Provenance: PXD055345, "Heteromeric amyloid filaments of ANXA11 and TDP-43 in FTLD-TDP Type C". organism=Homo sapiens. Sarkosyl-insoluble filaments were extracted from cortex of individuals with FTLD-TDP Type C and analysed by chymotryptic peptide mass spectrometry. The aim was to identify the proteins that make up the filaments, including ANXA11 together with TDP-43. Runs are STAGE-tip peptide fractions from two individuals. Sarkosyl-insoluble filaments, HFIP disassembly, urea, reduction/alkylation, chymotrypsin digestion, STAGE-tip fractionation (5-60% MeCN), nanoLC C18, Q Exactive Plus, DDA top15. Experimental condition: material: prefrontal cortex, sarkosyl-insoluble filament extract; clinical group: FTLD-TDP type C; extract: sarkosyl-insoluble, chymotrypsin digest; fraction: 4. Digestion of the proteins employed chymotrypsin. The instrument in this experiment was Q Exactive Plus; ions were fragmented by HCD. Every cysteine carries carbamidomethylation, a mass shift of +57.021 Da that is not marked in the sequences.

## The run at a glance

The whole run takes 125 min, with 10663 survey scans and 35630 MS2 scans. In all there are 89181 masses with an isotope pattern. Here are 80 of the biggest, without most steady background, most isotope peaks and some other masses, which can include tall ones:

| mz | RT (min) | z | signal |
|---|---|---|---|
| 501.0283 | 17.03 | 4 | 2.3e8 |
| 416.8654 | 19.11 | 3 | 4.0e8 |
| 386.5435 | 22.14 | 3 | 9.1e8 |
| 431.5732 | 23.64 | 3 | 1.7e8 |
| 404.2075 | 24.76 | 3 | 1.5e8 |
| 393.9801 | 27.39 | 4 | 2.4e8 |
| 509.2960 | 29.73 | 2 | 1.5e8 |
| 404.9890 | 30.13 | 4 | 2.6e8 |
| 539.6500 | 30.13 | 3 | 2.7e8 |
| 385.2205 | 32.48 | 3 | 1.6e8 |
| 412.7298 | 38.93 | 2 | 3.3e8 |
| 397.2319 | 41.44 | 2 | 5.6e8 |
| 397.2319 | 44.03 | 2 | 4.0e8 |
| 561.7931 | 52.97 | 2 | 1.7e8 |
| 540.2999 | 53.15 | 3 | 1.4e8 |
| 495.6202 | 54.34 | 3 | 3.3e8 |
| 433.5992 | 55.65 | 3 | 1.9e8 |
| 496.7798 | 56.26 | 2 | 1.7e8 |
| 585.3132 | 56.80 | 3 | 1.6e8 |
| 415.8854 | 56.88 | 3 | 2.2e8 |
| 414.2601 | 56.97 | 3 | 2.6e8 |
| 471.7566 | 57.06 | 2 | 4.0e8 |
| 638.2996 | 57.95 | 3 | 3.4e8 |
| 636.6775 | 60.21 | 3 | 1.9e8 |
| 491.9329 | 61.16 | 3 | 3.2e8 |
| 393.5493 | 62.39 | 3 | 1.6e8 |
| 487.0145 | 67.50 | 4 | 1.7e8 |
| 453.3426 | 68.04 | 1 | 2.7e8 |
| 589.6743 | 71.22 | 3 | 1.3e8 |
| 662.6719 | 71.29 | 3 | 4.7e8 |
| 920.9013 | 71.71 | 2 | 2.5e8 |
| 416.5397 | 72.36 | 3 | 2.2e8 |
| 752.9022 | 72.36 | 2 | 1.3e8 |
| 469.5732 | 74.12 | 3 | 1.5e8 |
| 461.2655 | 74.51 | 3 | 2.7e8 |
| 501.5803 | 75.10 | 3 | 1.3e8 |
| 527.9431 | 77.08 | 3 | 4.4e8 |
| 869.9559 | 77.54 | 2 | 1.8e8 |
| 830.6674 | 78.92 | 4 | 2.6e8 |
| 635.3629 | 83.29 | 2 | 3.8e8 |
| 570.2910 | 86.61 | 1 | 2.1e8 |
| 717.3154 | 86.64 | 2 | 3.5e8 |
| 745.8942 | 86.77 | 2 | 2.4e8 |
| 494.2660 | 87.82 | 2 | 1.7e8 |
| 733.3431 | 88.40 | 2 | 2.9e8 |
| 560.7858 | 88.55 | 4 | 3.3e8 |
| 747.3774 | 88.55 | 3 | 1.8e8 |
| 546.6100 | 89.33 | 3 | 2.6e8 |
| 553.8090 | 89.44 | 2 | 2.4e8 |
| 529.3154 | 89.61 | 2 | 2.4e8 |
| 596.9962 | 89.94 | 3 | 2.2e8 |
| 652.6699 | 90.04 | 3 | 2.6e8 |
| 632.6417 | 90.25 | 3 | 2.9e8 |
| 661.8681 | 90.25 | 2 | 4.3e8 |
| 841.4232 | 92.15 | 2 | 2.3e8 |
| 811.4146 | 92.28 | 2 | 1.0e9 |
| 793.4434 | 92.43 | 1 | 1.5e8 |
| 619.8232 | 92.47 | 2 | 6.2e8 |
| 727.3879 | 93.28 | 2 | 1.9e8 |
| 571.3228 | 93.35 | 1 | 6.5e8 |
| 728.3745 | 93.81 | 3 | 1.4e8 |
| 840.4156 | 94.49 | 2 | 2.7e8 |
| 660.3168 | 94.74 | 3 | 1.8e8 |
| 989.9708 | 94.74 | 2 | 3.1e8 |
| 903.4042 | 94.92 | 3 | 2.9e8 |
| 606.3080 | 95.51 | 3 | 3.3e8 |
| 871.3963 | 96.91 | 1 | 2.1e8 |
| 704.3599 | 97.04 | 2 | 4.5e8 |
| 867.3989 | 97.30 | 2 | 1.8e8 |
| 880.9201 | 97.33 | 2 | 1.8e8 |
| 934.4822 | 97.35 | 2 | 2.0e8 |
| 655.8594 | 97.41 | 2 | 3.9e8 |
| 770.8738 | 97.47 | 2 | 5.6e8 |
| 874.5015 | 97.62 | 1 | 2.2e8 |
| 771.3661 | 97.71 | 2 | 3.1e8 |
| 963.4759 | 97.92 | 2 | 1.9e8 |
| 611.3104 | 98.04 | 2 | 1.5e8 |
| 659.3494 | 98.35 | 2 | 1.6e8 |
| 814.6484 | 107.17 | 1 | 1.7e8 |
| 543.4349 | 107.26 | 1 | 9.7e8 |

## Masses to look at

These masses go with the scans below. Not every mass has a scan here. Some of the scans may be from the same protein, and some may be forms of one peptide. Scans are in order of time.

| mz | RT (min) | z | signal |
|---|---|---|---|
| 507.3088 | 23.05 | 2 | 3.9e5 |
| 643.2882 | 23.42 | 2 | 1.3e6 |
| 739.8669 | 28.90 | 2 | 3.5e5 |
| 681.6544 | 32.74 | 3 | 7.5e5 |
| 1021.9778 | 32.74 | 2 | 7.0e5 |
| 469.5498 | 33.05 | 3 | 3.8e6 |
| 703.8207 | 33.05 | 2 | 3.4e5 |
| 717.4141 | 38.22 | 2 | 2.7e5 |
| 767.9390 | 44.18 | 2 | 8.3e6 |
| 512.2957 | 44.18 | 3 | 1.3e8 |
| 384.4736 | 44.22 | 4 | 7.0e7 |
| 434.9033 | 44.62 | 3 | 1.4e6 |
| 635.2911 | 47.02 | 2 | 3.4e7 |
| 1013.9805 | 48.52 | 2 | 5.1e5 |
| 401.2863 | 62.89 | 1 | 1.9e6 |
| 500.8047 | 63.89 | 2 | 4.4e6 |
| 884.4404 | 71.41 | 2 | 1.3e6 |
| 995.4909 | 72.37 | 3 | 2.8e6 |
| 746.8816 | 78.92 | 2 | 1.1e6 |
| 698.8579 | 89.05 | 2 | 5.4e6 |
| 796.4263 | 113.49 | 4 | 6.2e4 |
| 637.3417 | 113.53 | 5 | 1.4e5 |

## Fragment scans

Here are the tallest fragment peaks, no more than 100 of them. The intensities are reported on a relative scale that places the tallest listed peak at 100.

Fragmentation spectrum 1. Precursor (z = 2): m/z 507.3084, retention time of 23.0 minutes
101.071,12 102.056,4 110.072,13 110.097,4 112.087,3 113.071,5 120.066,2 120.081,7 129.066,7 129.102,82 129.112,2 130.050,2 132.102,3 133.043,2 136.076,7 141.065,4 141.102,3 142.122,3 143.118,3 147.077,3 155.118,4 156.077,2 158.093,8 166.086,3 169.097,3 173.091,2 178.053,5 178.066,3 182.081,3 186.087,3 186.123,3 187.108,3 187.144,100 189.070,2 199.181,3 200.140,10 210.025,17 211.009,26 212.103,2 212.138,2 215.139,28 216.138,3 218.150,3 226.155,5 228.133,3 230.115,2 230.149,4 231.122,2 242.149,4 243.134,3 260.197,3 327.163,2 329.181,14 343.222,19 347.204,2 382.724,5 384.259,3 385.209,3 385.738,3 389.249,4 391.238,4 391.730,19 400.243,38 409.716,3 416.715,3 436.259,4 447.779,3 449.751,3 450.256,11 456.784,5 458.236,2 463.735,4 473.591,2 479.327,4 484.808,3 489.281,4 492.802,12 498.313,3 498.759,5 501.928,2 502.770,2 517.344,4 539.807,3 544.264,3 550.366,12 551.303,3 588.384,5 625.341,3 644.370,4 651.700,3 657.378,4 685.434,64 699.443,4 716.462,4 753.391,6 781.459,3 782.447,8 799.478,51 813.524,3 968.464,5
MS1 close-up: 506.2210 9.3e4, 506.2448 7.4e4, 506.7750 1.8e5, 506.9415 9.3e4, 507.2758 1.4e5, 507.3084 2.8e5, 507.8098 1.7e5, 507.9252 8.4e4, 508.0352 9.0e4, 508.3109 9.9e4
Peak assignments:
ion	m/z
y(1)-H2O	102.056
immonium R-NH3	112.087
y(1)	120.066
immonium R	129.112
int PA-CO	141.102
int PA	169.097
a(2)	187.144
int AK	200.140
int NP	212.103
b(2)	215.139
int IN	228.133
b(3)	329.181
y(6)++	343.222
b(7)-NH3++	382.724
y(3)	389.249
b(7)++	391.238
y(7)-NH3++	391.730
y(7)++	400.243
b(8)++	447.779
y(8)++	456.784
y(4)	517.344
y(5)	588.384
y(6)	685.434
b(7)	781.459
y(7)-NH3	782.447
y(7)	799.478
ID: TINPAKRIT
Reliability: high

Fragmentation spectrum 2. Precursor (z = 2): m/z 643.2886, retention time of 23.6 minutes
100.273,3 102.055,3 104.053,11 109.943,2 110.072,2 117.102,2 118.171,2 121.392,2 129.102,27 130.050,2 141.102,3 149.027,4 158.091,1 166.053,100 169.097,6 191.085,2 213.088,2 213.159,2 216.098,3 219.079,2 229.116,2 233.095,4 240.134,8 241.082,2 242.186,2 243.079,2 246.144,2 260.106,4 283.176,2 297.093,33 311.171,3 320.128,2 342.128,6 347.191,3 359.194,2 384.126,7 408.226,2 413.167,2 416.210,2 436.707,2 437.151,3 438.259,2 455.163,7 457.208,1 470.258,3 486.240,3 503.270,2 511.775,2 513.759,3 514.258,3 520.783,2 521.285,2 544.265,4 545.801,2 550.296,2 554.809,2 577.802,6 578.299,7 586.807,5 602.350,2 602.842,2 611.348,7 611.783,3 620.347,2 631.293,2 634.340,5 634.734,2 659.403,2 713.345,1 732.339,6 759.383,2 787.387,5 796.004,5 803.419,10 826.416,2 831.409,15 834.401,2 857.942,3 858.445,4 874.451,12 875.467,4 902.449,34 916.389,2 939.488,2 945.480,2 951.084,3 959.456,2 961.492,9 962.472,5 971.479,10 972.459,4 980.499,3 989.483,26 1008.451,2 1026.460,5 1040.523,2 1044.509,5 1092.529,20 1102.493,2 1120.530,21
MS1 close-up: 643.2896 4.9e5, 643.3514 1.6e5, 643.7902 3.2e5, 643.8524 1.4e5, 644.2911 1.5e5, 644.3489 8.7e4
Peak assignments:
ion	m/z
y(1)-CH4SO	102.055
immonium M	104.053
y(1)	166.053
int SM-CO	191.085
int SM	219.079
y(2)-CH4SO	233.095
b(2)	260.106
y(2)	297.093
y(3)-CH4SO	320.128
int STVA	359.194
y(3)	384.126
b(7)++	416.210
y(4)-H2O	437.151
y(4)	455.163
b(9)-H2O++	486.240
b(4)	544.265
b(5)	631.293
b(6)	732.339
a(7)	803.419
b(7)	831.409
a(8)	874.451
b(8)	902.449
a(9)	961.492
y(9)-CH4SO	962.472
b(9)-H2O	971.479
b(9)-NH3	972.459
b(9)	989.483
y(9)-H2O	1008.451
y(9)	1026.460
a(10)	1092.529
b(10)	1120.530
ID: VCQRSTVASMM[Oxidation]
Reliability: high

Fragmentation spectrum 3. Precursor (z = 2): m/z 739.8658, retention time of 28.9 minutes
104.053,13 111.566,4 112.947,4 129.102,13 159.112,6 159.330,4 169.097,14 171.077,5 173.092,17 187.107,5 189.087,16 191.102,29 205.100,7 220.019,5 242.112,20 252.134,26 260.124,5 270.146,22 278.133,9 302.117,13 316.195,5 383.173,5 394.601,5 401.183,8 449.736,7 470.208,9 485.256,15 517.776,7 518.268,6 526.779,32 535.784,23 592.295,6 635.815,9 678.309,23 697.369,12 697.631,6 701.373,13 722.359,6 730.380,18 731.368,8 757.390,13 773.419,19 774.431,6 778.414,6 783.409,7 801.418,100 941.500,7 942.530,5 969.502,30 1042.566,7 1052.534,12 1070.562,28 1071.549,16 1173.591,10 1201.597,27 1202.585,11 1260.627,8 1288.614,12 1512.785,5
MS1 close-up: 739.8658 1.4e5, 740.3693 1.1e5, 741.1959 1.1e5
Peak assignments:
ion	m/z
immonium M	104.053
a(2)	159.112
b(2)-H2O	169.097
int ST-H2O	171.077
y(2)-H2O	173.092
b(2)	187.107
int ST	189.087
y(2)	191.102
int TAP-H2O	252.134
y(3)-H2O	260.124
int TAP	270.146
y(3)	278.133
int PATM	401.183
b(9)++	449.736
b(10)++	485.256
b(11)-H2O++	526.779
b(11)++	535.784
b(12)-H2O++	592.295
b(13)-H2O++	635.815
y(7)	678.309
b(7)	730.380
a(8)	773.419
b(8)-H2O	783.409
b(8)	801.418
b(10)	969.502
a(11)	1042.566
b(11)-H2O	1052.534
b(11)	1070.562
b(12)	1201.597
a(13)	1260.627
b(13)	1288.614
ID: SVGRQTTAPATMSTA
Reliability: high

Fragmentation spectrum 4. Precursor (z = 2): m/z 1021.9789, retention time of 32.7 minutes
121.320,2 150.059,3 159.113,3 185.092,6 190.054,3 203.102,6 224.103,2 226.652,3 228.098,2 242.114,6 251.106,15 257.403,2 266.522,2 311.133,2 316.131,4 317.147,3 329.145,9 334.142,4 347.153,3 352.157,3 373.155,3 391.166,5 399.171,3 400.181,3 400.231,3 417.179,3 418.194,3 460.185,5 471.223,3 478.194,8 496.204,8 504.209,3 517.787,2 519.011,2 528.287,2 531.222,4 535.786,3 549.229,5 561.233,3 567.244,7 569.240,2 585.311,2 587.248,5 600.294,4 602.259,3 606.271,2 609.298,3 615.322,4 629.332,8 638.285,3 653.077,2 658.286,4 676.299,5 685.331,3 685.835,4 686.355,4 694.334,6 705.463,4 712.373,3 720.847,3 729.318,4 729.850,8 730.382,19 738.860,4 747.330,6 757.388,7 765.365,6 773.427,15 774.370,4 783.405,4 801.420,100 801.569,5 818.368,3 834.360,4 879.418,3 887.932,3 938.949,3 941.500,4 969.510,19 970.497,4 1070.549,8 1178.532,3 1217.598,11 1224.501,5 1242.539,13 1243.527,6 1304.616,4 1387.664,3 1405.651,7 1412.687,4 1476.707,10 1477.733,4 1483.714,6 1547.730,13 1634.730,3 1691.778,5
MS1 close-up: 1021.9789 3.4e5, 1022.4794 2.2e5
Compared with scan 3, the neutral mass is about 564.23 Da heavier. The peaks in common include scan 3's b(7), b(8), b(10), b(11) and b(11)++. Moved by the same mass: scan 3's y(7) to 1242.539 (y(13) here).
Peak assignments:
ion	m/z
y(1)	150.059
a(2)	159.113
int TT-H2O	185.092
int TT	203.102
y(2)	251.106
int ASGT	317.147
y(3)-H2O	334.142
int SGTT	347.153
y(3)	352.157
y(4)-H2O	391.166
b(4)	400.231
int PATM[Oxidation]	417.179
y(5)-H2O	478.194
y(5)	496.204
int PATM[Oxidation]S	504.209
b(5)	528.287
b(11)++	535.786
y(6)-H2O	549.229
y(6)	567.244
b(12)-H2O++	600.294
b(12)++	609.298
b(6)	629.332
y(7)	638.285
b(14)-H2O++	694.334
b(7)-H2O	712.373
b(15)-H2O++	729.850
b(7)	730.382
b(15)++	738.860
b(16)-H2O++	765.365
a(8)	773.427
b(16)++	774.370
b(8)-H2O	783.405
b(8)	801.420
b(19)-H2O++	887.932
b(20)-NH3++	938.949
b(10)	969.510
b(11)	1070.549
y(13)-CH4SO	1178.532
b(12)	1217.598
y(13)-H2O	1224.501
y(13)	1242.539
b(13)	1304.616
b(14)-H2O	1387.664
b(14)	1405.651
b(15)	1476.707
b(16)	1547.730
b(18)	1691.778
ID: SVGRQTTAPATM[Oxidation]STAASGTTM
Reliability: high

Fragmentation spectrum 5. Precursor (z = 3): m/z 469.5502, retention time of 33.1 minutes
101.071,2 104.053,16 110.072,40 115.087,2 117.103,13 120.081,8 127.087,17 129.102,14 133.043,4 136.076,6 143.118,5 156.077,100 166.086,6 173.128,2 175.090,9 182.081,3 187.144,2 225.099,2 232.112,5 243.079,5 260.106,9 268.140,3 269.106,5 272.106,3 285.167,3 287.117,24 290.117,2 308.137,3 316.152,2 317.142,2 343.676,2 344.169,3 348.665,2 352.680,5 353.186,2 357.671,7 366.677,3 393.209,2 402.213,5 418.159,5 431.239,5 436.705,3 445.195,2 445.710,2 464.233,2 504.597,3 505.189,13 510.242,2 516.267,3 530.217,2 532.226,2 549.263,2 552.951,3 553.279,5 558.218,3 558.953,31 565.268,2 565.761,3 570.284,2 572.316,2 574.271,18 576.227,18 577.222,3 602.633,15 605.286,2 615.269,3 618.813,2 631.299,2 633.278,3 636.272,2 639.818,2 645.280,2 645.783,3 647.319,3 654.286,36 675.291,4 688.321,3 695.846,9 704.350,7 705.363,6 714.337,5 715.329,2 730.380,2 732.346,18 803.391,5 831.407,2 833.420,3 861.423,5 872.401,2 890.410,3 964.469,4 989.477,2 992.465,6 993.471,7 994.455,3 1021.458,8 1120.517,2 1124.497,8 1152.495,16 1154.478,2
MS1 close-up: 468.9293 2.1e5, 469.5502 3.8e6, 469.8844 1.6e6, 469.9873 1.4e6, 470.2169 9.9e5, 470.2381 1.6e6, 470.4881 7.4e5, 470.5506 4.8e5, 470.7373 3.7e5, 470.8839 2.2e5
Compared with scan 2, this peptide measures about 121.07 Da heavier. Shared peaks include scan 2's b(2), b(5), b(6), b(7), b(9) and b(10). Moved by the same mass: scan 2's y(1) to 287.117 (y(2) here), y(2) to 418.159 (y(3) here), y(3) to 505.189 (y(4) here), y(4) to 576.227 (y(5) here).
Peak assignments:
ion	m/z
immonium Q	101.071
immonium M	104.053
immonium H	110.072
immonium C(cam)	133.043
y(1)	156.077
a(2)	232.112
b(2)	260.106
y(2)-H2O	269.106
int ASM-H2O	272.106
int QR	285.167
y(2)	287.117
int ASM	290.117
b(5)++	316.152
b(6)-H2O++	357.671
b(6)++	366.677
y(3)	418.159
int CQR	445.195
y(4)	505.189
y(9)++	510.242
int CQRS	532.226
y(5)-H2O	558.218
y(10)-H2O++	565.268
y(10)-NH3++	565.761
y(10)++	574.271
y(5)	576.227
b(5)	631.299
y(11)-H2O++	645.280
y(11)-H2O++ isotope	645.783
y(11)++	654.286
y(6)	675.291
a(6)	704.350
b(6)-H2O	714.337
b(6)	732.346
b(7)	831.407
b(9)	989.477
b(10)	1120.517
ID: VCQRSTVASMMH
Reliability: high

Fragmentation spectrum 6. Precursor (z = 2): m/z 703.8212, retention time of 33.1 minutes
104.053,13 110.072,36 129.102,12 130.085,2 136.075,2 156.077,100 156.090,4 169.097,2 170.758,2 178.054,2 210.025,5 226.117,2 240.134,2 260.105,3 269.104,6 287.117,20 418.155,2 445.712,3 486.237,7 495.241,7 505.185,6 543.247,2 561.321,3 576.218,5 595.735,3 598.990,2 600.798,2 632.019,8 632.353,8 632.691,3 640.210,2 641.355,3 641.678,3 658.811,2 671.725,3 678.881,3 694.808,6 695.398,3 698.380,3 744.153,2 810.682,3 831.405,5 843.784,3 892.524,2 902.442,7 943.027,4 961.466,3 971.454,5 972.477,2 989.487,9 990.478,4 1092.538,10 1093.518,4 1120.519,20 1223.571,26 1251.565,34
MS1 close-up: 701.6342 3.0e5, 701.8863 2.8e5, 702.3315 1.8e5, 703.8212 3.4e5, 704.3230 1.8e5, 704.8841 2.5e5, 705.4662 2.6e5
Same neutral mass as scan 5, in a different charge state and at about the same time. Shared peaks include that scan's b(7), b(9), b(10), y(1), y(2), y(3), y(4) and y(5).
Peak assignments:
ion	m/z
immonium M	104.053
immonium H	110.072
y(1)	156.077
b(2)	260.105
y(2)-H2O	269.104
y(2)	287.117
y(3)	418.155
b(9)-H2O++	486.237
b(9)++	495.241
y(4)	505.185
y(5)	576.218
prec-H2O++	694.808
b(7)	831.405
b(8)	902.442
b(9)-H2O	971.454
b(9)	989.487
b(10)	1120.519
b(11)	1251.565
ID: VCQRSTVASMMH
Reliability: high

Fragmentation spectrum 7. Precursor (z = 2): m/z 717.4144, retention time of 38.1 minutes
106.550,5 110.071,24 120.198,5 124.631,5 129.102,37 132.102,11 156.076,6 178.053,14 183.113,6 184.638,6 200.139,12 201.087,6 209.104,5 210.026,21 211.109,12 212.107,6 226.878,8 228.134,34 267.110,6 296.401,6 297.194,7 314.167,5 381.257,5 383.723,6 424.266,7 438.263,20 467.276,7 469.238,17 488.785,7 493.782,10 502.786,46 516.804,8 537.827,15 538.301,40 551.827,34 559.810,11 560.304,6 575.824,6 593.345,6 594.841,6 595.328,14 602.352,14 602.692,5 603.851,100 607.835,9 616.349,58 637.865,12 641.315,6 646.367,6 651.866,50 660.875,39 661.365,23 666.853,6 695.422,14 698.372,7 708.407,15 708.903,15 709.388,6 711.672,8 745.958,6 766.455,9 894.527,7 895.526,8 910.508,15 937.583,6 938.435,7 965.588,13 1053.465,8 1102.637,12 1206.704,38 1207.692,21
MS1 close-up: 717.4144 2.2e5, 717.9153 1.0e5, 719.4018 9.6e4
Peak assignments:
ion	m/z
immonium H	110.071
y(1)	132.102
a(2)	200.139
int EA	201.087
int AH	209.104
b(2)-NH3	211.109
b(2)	228.134
int HE	267.110
a(3)	297.194
y(3)-H2O	314.167
y(4)	469.238
b(10)++	551.827
y(11)-H2O++	594.841
y(11)++	603.851
b(11)-NH3++	607.835
b(11)++	616.349
b(12)++	651.866
y(12)++	660.875
prec-H2O++	708.407
prec-NH3++	708.903
y(8)	910.508
b(9)	965.588
b(10)	1102.637
y(11)	1206.704
ID: INPAKRITAHEAL
Reliability: high

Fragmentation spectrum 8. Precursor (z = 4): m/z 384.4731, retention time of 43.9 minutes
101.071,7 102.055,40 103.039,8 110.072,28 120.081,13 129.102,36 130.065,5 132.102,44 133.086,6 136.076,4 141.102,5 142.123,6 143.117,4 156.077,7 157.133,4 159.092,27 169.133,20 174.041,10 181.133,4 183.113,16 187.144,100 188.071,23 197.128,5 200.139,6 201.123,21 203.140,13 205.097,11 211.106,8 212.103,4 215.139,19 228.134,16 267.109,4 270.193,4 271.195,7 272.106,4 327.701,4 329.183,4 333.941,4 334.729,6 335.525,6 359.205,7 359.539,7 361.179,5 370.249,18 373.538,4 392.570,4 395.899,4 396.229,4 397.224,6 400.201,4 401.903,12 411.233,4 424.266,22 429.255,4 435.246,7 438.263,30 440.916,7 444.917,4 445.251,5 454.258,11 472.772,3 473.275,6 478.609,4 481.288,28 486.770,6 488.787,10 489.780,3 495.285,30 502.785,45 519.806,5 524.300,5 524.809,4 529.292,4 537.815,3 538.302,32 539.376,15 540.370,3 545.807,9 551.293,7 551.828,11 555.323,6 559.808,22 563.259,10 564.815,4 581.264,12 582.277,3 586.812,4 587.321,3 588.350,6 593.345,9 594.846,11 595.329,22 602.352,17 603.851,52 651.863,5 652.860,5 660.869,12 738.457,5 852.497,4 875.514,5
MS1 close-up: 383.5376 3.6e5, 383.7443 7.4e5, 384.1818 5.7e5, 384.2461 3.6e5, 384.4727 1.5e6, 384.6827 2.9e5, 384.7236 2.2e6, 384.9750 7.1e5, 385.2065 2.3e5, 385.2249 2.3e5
Relative to scan 7, this peptide measures about 101.05 Da heavier. Shared peaks include scan 7's y(1), y(11)++ and y(12)++. Moved by the same mass, divided by the ion's charge: scan 7's b(2) to 329.183 (b(3) here), b(10)++ to 602.352 (b(11)++ here).
Peak assignments:
ion	m/z
immonium E	102.055
immonium H	110.072
y(1)	132.102
a(2)	187.144
b(2)-H2O	197.128
y(2)	203.140
b(2)	215.139
b(3)	329.183
b(11)+++	401.903
int NPAK	411.233
y(12)+++	440.916
b(12)+++	444.917
b(12)+++ isotope	445.251
y(13)+++	478.609
y(9)++	519.806
y(10)++	555.323
b(11)-H2O++	593.345
y(11)-H2O++	594.846
b(11)++	602.352
y(11)++	603.851
y(12)-H2O++	651.863
y(12)++	660.869
ID: TINPAKRITAHEAL
Reliability: high

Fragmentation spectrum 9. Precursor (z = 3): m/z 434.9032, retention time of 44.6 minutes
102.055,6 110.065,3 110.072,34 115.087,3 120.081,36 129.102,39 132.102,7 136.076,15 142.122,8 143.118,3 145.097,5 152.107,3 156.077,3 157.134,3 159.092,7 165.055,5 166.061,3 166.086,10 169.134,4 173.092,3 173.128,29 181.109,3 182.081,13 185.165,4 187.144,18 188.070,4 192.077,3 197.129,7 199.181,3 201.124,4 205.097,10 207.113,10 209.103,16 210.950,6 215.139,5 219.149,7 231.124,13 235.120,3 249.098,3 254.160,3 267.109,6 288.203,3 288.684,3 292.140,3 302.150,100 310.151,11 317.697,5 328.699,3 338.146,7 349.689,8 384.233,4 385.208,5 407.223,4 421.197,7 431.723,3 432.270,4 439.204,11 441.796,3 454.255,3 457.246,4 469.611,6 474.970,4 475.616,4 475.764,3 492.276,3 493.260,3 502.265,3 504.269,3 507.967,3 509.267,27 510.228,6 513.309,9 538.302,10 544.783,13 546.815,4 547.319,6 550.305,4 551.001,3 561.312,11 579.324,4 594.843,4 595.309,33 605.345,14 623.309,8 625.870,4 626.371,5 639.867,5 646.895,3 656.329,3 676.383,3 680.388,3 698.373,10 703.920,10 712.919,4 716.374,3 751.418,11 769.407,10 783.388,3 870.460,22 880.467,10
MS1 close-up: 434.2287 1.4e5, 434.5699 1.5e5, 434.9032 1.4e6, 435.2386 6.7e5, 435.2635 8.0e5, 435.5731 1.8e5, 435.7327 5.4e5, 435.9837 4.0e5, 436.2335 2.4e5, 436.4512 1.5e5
Peak assignments:
ion	m/z
immonium E	102.055
immonium H	110.072
immonium W	159.092
a(2)	187.144
b(2)-H2O	197.129
y(1)	205.097
b(2)	215.139
int TAH-H2O	292.140
y(2)	302.150
int TAH	310.151
int AHE	338.146
y(3)-H2O	421.197
y(3)	439.204
b(9)-H2O++	492.276
y(8)++	509.267
y(9)++	544.783
y(10)++	595.309
b(6)	623.309
y(5)	680.388
y(6)	751.418
y(7)	880.467
ID: ITAHEALKHPW
Reliability: high

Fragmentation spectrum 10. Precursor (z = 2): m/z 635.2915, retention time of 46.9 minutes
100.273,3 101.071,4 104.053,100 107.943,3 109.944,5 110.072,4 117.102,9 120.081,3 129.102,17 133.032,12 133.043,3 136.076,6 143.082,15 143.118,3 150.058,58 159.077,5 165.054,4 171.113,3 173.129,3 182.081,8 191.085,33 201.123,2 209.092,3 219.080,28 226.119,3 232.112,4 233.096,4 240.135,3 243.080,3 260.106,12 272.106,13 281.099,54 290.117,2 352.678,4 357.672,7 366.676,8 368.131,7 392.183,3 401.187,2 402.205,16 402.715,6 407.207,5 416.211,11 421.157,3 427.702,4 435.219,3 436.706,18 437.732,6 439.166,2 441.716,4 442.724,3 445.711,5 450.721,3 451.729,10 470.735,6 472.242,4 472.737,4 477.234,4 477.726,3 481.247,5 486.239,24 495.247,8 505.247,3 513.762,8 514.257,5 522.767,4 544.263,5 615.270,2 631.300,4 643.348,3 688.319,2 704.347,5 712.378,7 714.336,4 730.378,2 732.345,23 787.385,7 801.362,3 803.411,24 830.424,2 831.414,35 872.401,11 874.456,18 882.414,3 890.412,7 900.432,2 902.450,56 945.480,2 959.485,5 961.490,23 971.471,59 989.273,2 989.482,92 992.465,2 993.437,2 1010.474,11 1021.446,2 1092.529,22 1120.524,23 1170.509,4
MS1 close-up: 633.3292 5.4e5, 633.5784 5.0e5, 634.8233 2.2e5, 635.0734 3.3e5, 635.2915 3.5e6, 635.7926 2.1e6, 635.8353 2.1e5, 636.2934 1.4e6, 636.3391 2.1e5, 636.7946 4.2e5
Compared with scan 2, the neutral mass is about 15.99 Da lighter. Shared peaks include that scan's b(4), b(5), b(6), b(7), b(7)++, b(8), b(9) and b(10). Shifted by that mass: scan 2's y(1) to 150.058, y(2) to 281.099, y(3) to 368.131, y(4) to 439.166, y(9) to 1010.474.
Peak assignments:
ion	m/z
immonium Q	101.071
immonium M	104.053
immonium C(cam)	133.043
int VA-CO	143.118
y(1)	150.058
int AS	159.077
int VA	171.113
int TV-CO	173.129
int SM-CO	191.085
int TV	201.123
int SM	219.080
a(2)	232.112
b(2)	260.106
int ASM-H2O	272.106
y(2)	281.099
int ASM	290.117
b(6)-H2O++	357.672
b(6)++	366.676
y(3)	368.131
b(7)-H2O++	407.207
b(7)++	416.211
y(4)-H2O	421.157
y(4)	439.166
y(8)++	441.716
b(8)-H2O++	442.724
b(8)++	451.729
b(9)-H2O++	486.239
b(9)++	495.247
b(4)	544.263
b(5)	631.300
a(6)	704.347
b(6)-H2O	714.336
b(6)	732.345
b(7)	831.414
a(8)	874.456
y(8)	882.414
b(8)	902.450
a(9)	961.490
b(9)-H2O	971.471
b(9)	989.482
y(9)-H2O	992.465
y(9)	1010.474
a(10)	1092.529
b(10)	1120.524
y(10)	1170.509
ID: VCQRSTVASMM
Reliability: high

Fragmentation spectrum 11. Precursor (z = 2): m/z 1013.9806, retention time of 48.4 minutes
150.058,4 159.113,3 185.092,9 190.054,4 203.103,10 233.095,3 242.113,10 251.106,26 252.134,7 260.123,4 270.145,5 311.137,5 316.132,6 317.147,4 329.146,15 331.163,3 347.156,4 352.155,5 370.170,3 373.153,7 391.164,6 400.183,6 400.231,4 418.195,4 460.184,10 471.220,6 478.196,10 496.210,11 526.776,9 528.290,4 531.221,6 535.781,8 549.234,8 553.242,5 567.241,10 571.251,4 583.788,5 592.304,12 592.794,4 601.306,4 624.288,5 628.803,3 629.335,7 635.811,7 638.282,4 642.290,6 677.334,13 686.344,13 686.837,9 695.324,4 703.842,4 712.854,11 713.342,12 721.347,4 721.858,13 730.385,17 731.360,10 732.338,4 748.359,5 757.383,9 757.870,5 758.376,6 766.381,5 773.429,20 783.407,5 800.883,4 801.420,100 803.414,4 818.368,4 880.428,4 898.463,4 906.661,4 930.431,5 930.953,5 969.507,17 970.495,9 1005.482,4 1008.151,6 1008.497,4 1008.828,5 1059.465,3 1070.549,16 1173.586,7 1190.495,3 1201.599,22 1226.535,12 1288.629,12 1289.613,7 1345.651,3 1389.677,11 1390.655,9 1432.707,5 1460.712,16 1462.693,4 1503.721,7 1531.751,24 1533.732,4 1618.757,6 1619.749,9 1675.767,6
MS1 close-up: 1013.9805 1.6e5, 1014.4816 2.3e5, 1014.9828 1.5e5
Compared with scan 4, the neutral mass is about 16.00 Da lighter. The peaks in common include that scan's b(11), b(11)++, y(1), y(2), y(3), y(5), y(6) and y(7). Moved by the same mass, divided by the ion's charge: scan 4's b(12) to 1201.599, b(12)++ to 601.306, b(13) to 1288.629, b(14) to 1389.677, b(15) to 1460.712.
Peak assignments:
ion	m/z
y(1)	150.058
a(2)	159.113
int TT-H2O	185.092
int TT	203.103
y(2)-H2O	233.095
int STA-H2O	242.113
y(2)	251.106
int TAP-H2O	252.134
int STA	260.123
int TAP	270.145
int ASGT	317.147
int QTT	331.163
int SGTT	347.156
y(3)	352.155
y(4)-H2O	391.164
b(4)	400.231
y(5)-H2O	478.196
y(5)	496.210
b(11)-H2O++	526.776
b(5)	528.290
b(11)++	535.781
y(6)-H2O	549.234
y(6)	567.241
b(12)-H2O++	592.304
b(12)-NH3++	592.794
b(12)++	601.306
b(6)	629.335
b(13)-H2O++	635.811
y(7)	638.282
b(14)-H2O++	686.344
b(14)-NH3++	686.837
b(15)-H2O++	721.858
b(7)	730.385
b(16)-H2O++	757.383
b(16)-NH3++	757.870
b(16)-NH3++ isotope	758.376
b(16)++	766.381
a(8)	773.429
b(8)-H2O	783.407
b(17)-H2O++	800.883
b(8)	801.420
b(19)-NH3++	880.428
b(9)	898.463
b(20)-H2O++	930.431
b(20)-NH3++	930.953
b(10)	969.507
prec-NH3++	1005.482
b(11)	1070.549
b(12)	1201.599
y(13)	1226.535
b(13)	1288.629
b(14)	1389.677
b(15)	1460.712
b(16)	1531.751
b(17)	1618.757
b(17) isotope	1619.749
ID: SVGRQTTAPATMSTAASGTTM
Reliability: high

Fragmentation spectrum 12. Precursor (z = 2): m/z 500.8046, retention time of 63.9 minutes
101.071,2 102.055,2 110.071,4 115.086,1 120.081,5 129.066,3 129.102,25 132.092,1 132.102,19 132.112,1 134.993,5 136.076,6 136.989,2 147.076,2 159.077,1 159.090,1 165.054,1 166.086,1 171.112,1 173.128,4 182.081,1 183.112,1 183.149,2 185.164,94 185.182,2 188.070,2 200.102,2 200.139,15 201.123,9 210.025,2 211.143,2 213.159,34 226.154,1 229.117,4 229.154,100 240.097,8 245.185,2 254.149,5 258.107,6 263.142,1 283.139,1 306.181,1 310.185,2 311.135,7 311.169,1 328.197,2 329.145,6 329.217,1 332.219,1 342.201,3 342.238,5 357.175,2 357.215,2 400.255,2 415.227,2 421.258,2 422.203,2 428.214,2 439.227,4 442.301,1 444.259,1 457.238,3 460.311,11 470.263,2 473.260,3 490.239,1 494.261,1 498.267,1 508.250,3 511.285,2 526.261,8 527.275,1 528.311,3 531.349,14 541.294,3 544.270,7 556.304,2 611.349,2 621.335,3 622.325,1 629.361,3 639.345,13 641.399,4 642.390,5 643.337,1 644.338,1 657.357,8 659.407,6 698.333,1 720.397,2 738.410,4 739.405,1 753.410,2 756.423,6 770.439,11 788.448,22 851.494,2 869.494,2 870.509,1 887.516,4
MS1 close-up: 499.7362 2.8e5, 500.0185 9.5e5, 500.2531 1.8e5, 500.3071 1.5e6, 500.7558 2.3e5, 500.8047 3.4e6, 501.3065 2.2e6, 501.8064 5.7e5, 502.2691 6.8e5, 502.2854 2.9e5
Peak assignments:
ion	m/z
immonium Q	101.071
immonium E	102.055
y(1)	132.102
int SL-CO	173.128
int SL-H2O	183.112
a(2)	185.164
int QA	200.102
int AK	200.139
int SL	201.123
b(2)	213.159
int VE	229.117
int EQ-H2O	240.097
y(2)	245.185
int EQ	258.107
int EQA-H2O	311.135
int QAK	328.197
int EQA	329.145
int KSL	329.217
y(3)	332.219
b(3)	342.201
int VEQ	357.175
int AKSL	400.255
int QAKS	415.227
int VEQA	428.214
y(4)-H2O	442.301
y(8)++	444.259
int EQAK	457.238
y(4)	460.311
b(4)	470.263
y(5)	531.349
b(5)	541.294
y(6)-H2O	641.399
y(6)	659.407
b(7)-H2O	738.410
b(7)	756.423
y(7)-H2O	770.439
y(7)	788.448
b(8)-H2O	851.494
y(8)	887.516
ID: LVEQAKSLL
Reliability: high

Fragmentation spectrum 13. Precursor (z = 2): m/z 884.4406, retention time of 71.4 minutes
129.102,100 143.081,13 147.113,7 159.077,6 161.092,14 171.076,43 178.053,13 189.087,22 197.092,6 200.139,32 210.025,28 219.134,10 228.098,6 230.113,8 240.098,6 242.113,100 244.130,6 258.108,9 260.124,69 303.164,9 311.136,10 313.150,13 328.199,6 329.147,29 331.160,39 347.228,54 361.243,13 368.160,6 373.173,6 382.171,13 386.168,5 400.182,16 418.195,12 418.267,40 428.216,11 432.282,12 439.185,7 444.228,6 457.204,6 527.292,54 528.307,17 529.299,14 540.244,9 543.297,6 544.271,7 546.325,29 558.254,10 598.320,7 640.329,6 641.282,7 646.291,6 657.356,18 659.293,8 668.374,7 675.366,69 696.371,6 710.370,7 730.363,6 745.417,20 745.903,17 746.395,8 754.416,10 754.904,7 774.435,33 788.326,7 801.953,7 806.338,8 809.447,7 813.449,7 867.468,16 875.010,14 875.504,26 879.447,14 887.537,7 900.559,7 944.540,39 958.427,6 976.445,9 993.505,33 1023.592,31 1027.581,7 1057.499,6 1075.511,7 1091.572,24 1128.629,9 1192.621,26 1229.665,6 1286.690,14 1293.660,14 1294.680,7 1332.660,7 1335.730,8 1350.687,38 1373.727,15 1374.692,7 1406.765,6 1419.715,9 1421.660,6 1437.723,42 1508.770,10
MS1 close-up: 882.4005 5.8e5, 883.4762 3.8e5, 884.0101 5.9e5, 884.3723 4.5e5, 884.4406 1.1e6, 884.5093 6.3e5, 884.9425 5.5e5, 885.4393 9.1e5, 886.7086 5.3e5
Peak assignments:
ion	m/z
int AA	143.081
int AS	159.077
a(2)	161.092
b(2)-H2O	171.076
b(2)	189.087
int AK	200.139
y(2)	219.134
int AAS	230.113
int EQ-H2O	240.098
b(3)-H2O	242.113
int TAA	244.130
int EQ	258.108
b(3)	260.124
a(4)	303.164
int EQA-H2O	311.136
b(4)-H2O	313.150
int QAK	328.199
int EQA	329.147
b(4)	331.160
y(3)	347.228
b(5)-H2O	400.182
b(5)	418.195
y(4)	418.267
int VEQA	428.216
b(6)-H2O	457.204
y(5)-NH3	529.299
y(5)	546.325
b(7)-H2O	558.254
y(6)-H2O	657.356
b(8)-H2O	659.293
y(6)	675.366
y(7)	774.435
b(9)-H2O	806.338
y(9)	944.540
b(11)-H2O	976.445
y(10)-CH4SO	1027.581
b(12)-H2O	1075.511
y(10)	1091.572
y(11)-CH4SO	1128.629
y(11)	1192.621
y(12)-CH4SO	1229.665
y(13)-CH4SO	1286.690
y(12)	1293.660
y(13)	1350.687
y(14)-CH4SO	1373.727
y(14)-H2O	1419.715
b(15)	1421.660
y(14)	1437.723
y(15)	1508.770
ID: STAASGTTM[Oxidation]GLVEQAKSL
Reliability: high

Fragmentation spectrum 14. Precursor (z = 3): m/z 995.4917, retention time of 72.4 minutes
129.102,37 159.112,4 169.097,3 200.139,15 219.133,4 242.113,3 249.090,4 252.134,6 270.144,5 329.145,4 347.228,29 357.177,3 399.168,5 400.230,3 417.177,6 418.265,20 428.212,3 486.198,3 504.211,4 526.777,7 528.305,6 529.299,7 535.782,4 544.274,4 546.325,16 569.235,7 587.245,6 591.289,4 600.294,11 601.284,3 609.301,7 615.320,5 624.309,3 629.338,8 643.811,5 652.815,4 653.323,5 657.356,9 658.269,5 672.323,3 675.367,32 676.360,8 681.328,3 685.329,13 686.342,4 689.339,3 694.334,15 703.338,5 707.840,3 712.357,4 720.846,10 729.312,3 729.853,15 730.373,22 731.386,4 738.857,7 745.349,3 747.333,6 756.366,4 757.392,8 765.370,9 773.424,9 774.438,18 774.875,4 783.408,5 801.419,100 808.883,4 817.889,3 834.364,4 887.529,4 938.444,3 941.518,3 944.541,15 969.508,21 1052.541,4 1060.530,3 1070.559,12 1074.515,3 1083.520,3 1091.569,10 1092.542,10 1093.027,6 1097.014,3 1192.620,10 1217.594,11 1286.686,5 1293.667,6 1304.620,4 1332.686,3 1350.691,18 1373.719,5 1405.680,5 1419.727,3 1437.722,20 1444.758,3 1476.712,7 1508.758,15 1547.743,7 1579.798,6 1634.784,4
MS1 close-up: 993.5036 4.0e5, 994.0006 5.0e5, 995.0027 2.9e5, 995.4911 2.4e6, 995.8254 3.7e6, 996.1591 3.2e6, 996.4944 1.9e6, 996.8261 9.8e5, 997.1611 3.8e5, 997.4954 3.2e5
Compared with scan 4, the neutral mass is about 941.51 Da heavier. Shared peaks include scan 4's b(11)++, b(12), b(12)++, b(13), b(14), b(15), b(15)++ and b(16). Moved by the same mass: scan 4's y(1) to 1091.569 (y(10) here), y(2) to 1192.620 (y(11) here), y(3) to 1293.667 (y(12) here), y(5) to 1437.722 (y(14) here), y(6) to 1508.758 (y(15) here).
Peak assignments:
ion	m/z
a(2)	159.112
b(2)-H2O	169.097
int AK	200.139
y(2)	219.133
int TM[Oxidation]	249.090
int TAP-H2O	252.134
int TAP	270.144
int EQA	329.145
y(3)	347.228
int VEQ	357.177
b(4)	400.230
int PATM[Oxidation]	417.177
y(4)	418.265
int VEQA	428.212
int PATM[Oxidation]S	504.211
b(11)-H2O++	526.777
y(5)-NH3	529.299
b(11)++	535.782
y(5)	546.325
b(12)-H2O++	600.294
b(12)++	609.301
b(6)	629.338
b(13)-H2O++	643.811
b(13)++	652.815
b(13)++ isotope	653.323
y(6)-H2O	657.356
y(6)	675.367
b(14)-H2O++	694.334
b(14)++	703.338
b(15)-H2O++	729.853
b(15)++	738.857
b(16)-H2O++	765.370
a(8)	773.424
y(7)	774.438
b(8)-H2O	783.408
b(8)	801.419
b(17)-H2O++	808.883
b(17)++	817.889
b(20)-H2O++	938.444
a(10)	941.518
y(9)	944.541
b(10)	969.508
b(11)-H2O	1052.541
b(11)	1070.559
y(22)-H2O++	1083.520
y(10)	1091.569
b(23)-H2O++	1097.014
y(11)	1192.620
b(12)	1217.594
y(13)-CH4SO	1286.686
y(12)	1293.667
b(13)	1304.620
y(13)-H2O	1332.686
y(13)	1350.691
y(14)-CH4SO	1373.719
b(14)	1405.680
y(14)-H2O	1419.727
y(14)	1437.722
y(15)-CH4SO	1444.758
b(15)	1476.712
y(15)	1508.758
b(16)	1547.743
y(16)	1579.798
b(17)	1634.784
ID: SVGRQTTAPATM[Oxidation]STAASGTTM[Oxidation]GLVEQAKSL
Reliability: high

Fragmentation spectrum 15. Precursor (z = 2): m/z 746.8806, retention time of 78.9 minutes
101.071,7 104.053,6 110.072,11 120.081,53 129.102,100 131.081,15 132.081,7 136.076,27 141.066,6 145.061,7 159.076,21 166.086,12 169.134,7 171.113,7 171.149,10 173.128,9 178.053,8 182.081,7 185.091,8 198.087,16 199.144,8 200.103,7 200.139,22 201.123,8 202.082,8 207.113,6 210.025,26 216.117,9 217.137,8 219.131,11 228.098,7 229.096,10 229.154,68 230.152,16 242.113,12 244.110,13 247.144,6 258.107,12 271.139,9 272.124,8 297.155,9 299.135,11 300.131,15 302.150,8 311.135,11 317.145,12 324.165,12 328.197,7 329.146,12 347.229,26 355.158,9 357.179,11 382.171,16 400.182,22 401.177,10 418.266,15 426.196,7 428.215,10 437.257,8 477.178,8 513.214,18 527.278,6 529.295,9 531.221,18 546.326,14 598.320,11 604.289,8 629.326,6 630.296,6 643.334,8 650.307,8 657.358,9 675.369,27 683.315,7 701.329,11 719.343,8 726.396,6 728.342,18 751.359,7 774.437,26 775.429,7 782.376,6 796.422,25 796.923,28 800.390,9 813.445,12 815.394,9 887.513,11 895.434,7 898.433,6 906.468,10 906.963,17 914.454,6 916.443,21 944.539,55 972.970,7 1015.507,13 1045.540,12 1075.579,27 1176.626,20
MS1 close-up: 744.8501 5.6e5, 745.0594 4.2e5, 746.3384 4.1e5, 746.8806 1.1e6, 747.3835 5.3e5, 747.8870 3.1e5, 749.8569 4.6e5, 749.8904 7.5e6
Against scan 13, this peptide measures about 275.12 Da lighter. Recurring here: that scan's y(2), y(3), y(4), y(5), y(6), y(7) and y(9). Shifted by that mass: that scan's y(13) to 1075.579 (y(10) here).
Peak assignments:
ion	m/z
immonium Q	101.071
immonium M	104.053
a(2)	131.081
b(2)-H2O	141.066
b(2)	159.076
b(3)-H2O	198.087
y(2)-H2O	201.123
y(2)	219.131
b(4)-H2O	299.135
int MGL	302.150
int EQA-H2O	311.135
b(4)	317.145
int QAK	328.197
int EQA	329.146
y(3)	347.229
int VEQ	357.179
b(5)-H2O	400.182
y(4)	418.266
int VEQA	428.215
y(5)-NH3	529.295
b(6)-H2O	531.221
y(5)	546.326
y(6)-H2O	657.358
y(6)	675.369
b(8)-H2O	701.329
b(8)	719.343
y(7)	774.437
b(9)-H2O	800.390
y(8)	887.513
y(9)	944.539
y(10)	1075.579
y(11)	1176.626
ID: ASGTTMGLVEQAKSL
Reliability: fairly high

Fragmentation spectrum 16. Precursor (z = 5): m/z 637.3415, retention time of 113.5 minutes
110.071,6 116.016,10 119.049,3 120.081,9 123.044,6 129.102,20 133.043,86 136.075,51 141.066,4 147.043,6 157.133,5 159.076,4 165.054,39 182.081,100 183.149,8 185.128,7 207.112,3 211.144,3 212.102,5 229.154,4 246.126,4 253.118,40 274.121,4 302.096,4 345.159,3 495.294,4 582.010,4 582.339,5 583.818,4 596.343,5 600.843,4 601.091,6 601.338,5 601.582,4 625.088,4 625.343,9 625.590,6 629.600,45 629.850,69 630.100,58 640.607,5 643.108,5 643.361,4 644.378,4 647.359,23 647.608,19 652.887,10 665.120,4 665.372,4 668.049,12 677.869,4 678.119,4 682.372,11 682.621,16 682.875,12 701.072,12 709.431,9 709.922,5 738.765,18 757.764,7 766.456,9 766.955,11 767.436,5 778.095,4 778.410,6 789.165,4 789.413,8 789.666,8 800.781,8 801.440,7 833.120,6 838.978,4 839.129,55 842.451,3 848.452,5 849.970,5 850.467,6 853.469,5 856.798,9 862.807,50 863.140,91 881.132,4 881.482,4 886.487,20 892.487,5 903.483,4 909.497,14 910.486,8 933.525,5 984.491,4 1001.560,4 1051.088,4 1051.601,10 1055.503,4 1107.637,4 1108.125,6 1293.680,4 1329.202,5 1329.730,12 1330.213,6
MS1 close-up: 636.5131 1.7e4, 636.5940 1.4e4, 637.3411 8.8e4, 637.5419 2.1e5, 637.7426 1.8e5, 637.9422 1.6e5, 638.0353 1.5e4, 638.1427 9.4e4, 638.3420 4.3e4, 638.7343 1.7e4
Peak assignments:
ion	m/z
immonium H	110.071
immonium C(cam)	133.043
immonium Y	136.075
a(2)	157.133
y(1)	182.081
b(2)	185.128
y(2)	253.118
int GED	302.096
int ACI	345.159
b(9)++	495.294
b(11)++	596.343
b(12)-NH3++	644.378
b(12)++	652.887
b(18)+++	668.049
b(19)+++	701.072
b(13)++	709.431
b(20)+++	738.765
b(21)+++	757.764
b(14)++	766.456
b(14)++ isotope	766.955
b(22)+++	800.781
b(23)+++	839.129
b(24)+++	862.807
b(24)+++ isotope	863.140
b(25)+++	886.487
b(18)++	1001.560
b(20)++	1107.637
ID: LAKNSKPIHTTILNPHVHVIGEDAACIAY
Reliability: high

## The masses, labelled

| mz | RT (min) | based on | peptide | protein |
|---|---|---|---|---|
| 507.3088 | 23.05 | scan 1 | TINPAKRIT | CAMK2B (or a close relative) |
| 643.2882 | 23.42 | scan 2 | VCQRSTVASMM[Oxidation] | CAMK2B (or a close relative) |
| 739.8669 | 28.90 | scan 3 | SVGRQTTAPATMSTA | CAMK2B |
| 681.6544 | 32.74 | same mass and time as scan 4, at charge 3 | SVGRQTTAPATM[Oxidation]STAASGTTM | CAMK2B |
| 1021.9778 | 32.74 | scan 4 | SVGRQTTAPATM[Oxidation]STAASGTTM | CAMK2B |
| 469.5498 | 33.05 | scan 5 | VCQRSTVASMMH | CAMK2B (or a close relative) |
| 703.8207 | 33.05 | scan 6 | VCQRSTVASMMH | CAMK2B (or a close relative) |
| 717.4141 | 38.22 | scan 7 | INPAKRITAHEAL | CAMK2B |
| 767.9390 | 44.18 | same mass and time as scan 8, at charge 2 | TINPAKRITAHEAL | CAMK2B |
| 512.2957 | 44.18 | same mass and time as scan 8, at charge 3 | TINPAKRITAHEAL | CAMK2B |
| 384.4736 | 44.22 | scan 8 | TINPAKRITAHEAL | CAMK2B |
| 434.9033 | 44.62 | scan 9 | ITAHEALKHPW | CAMK2B |
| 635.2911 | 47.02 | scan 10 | VCQRSTVASMM | CAMK2B (or a close relative) |
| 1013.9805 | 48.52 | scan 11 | SVGRQTTAPATMSTAASGTTM | CAMK2B |
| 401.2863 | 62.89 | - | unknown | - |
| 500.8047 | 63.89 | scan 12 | LVEQAKSLL | CAMK2B |
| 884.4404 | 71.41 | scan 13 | STAASGTTM[Oxidation]GLVEQAKSL | CAMK2B |
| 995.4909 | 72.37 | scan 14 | SVGRQTTAPATM[Oxidation]STAASGTTM[Oxidation]GLVEQAKSL | CAMK2B |
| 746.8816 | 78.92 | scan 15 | ASGTTMGLVEQAKSL | CAMK2B |
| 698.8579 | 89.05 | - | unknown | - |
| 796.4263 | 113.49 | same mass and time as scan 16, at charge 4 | LAKNSKPIHTTILNPHVHVIGEDAACIAY | CAMK2B |
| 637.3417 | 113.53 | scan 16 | LAKNSKPIHTTILNPHVHVIGEDAACIAY | CAMK2B |

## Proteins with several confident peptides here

- Scans 1, 2, 3, 4, 5, 6, 7, 8, 9, 10, 11, 12, 13, 14, 15 and 16: 13 peptides of Calcium/calmodulin-dependent protein kinase type II subunit beta (CAMK2B, Q13554). These scans cover residues 254-283, 315-345 and 591-619 of its 666 residues. 3 of the peptides could also come from a close relative.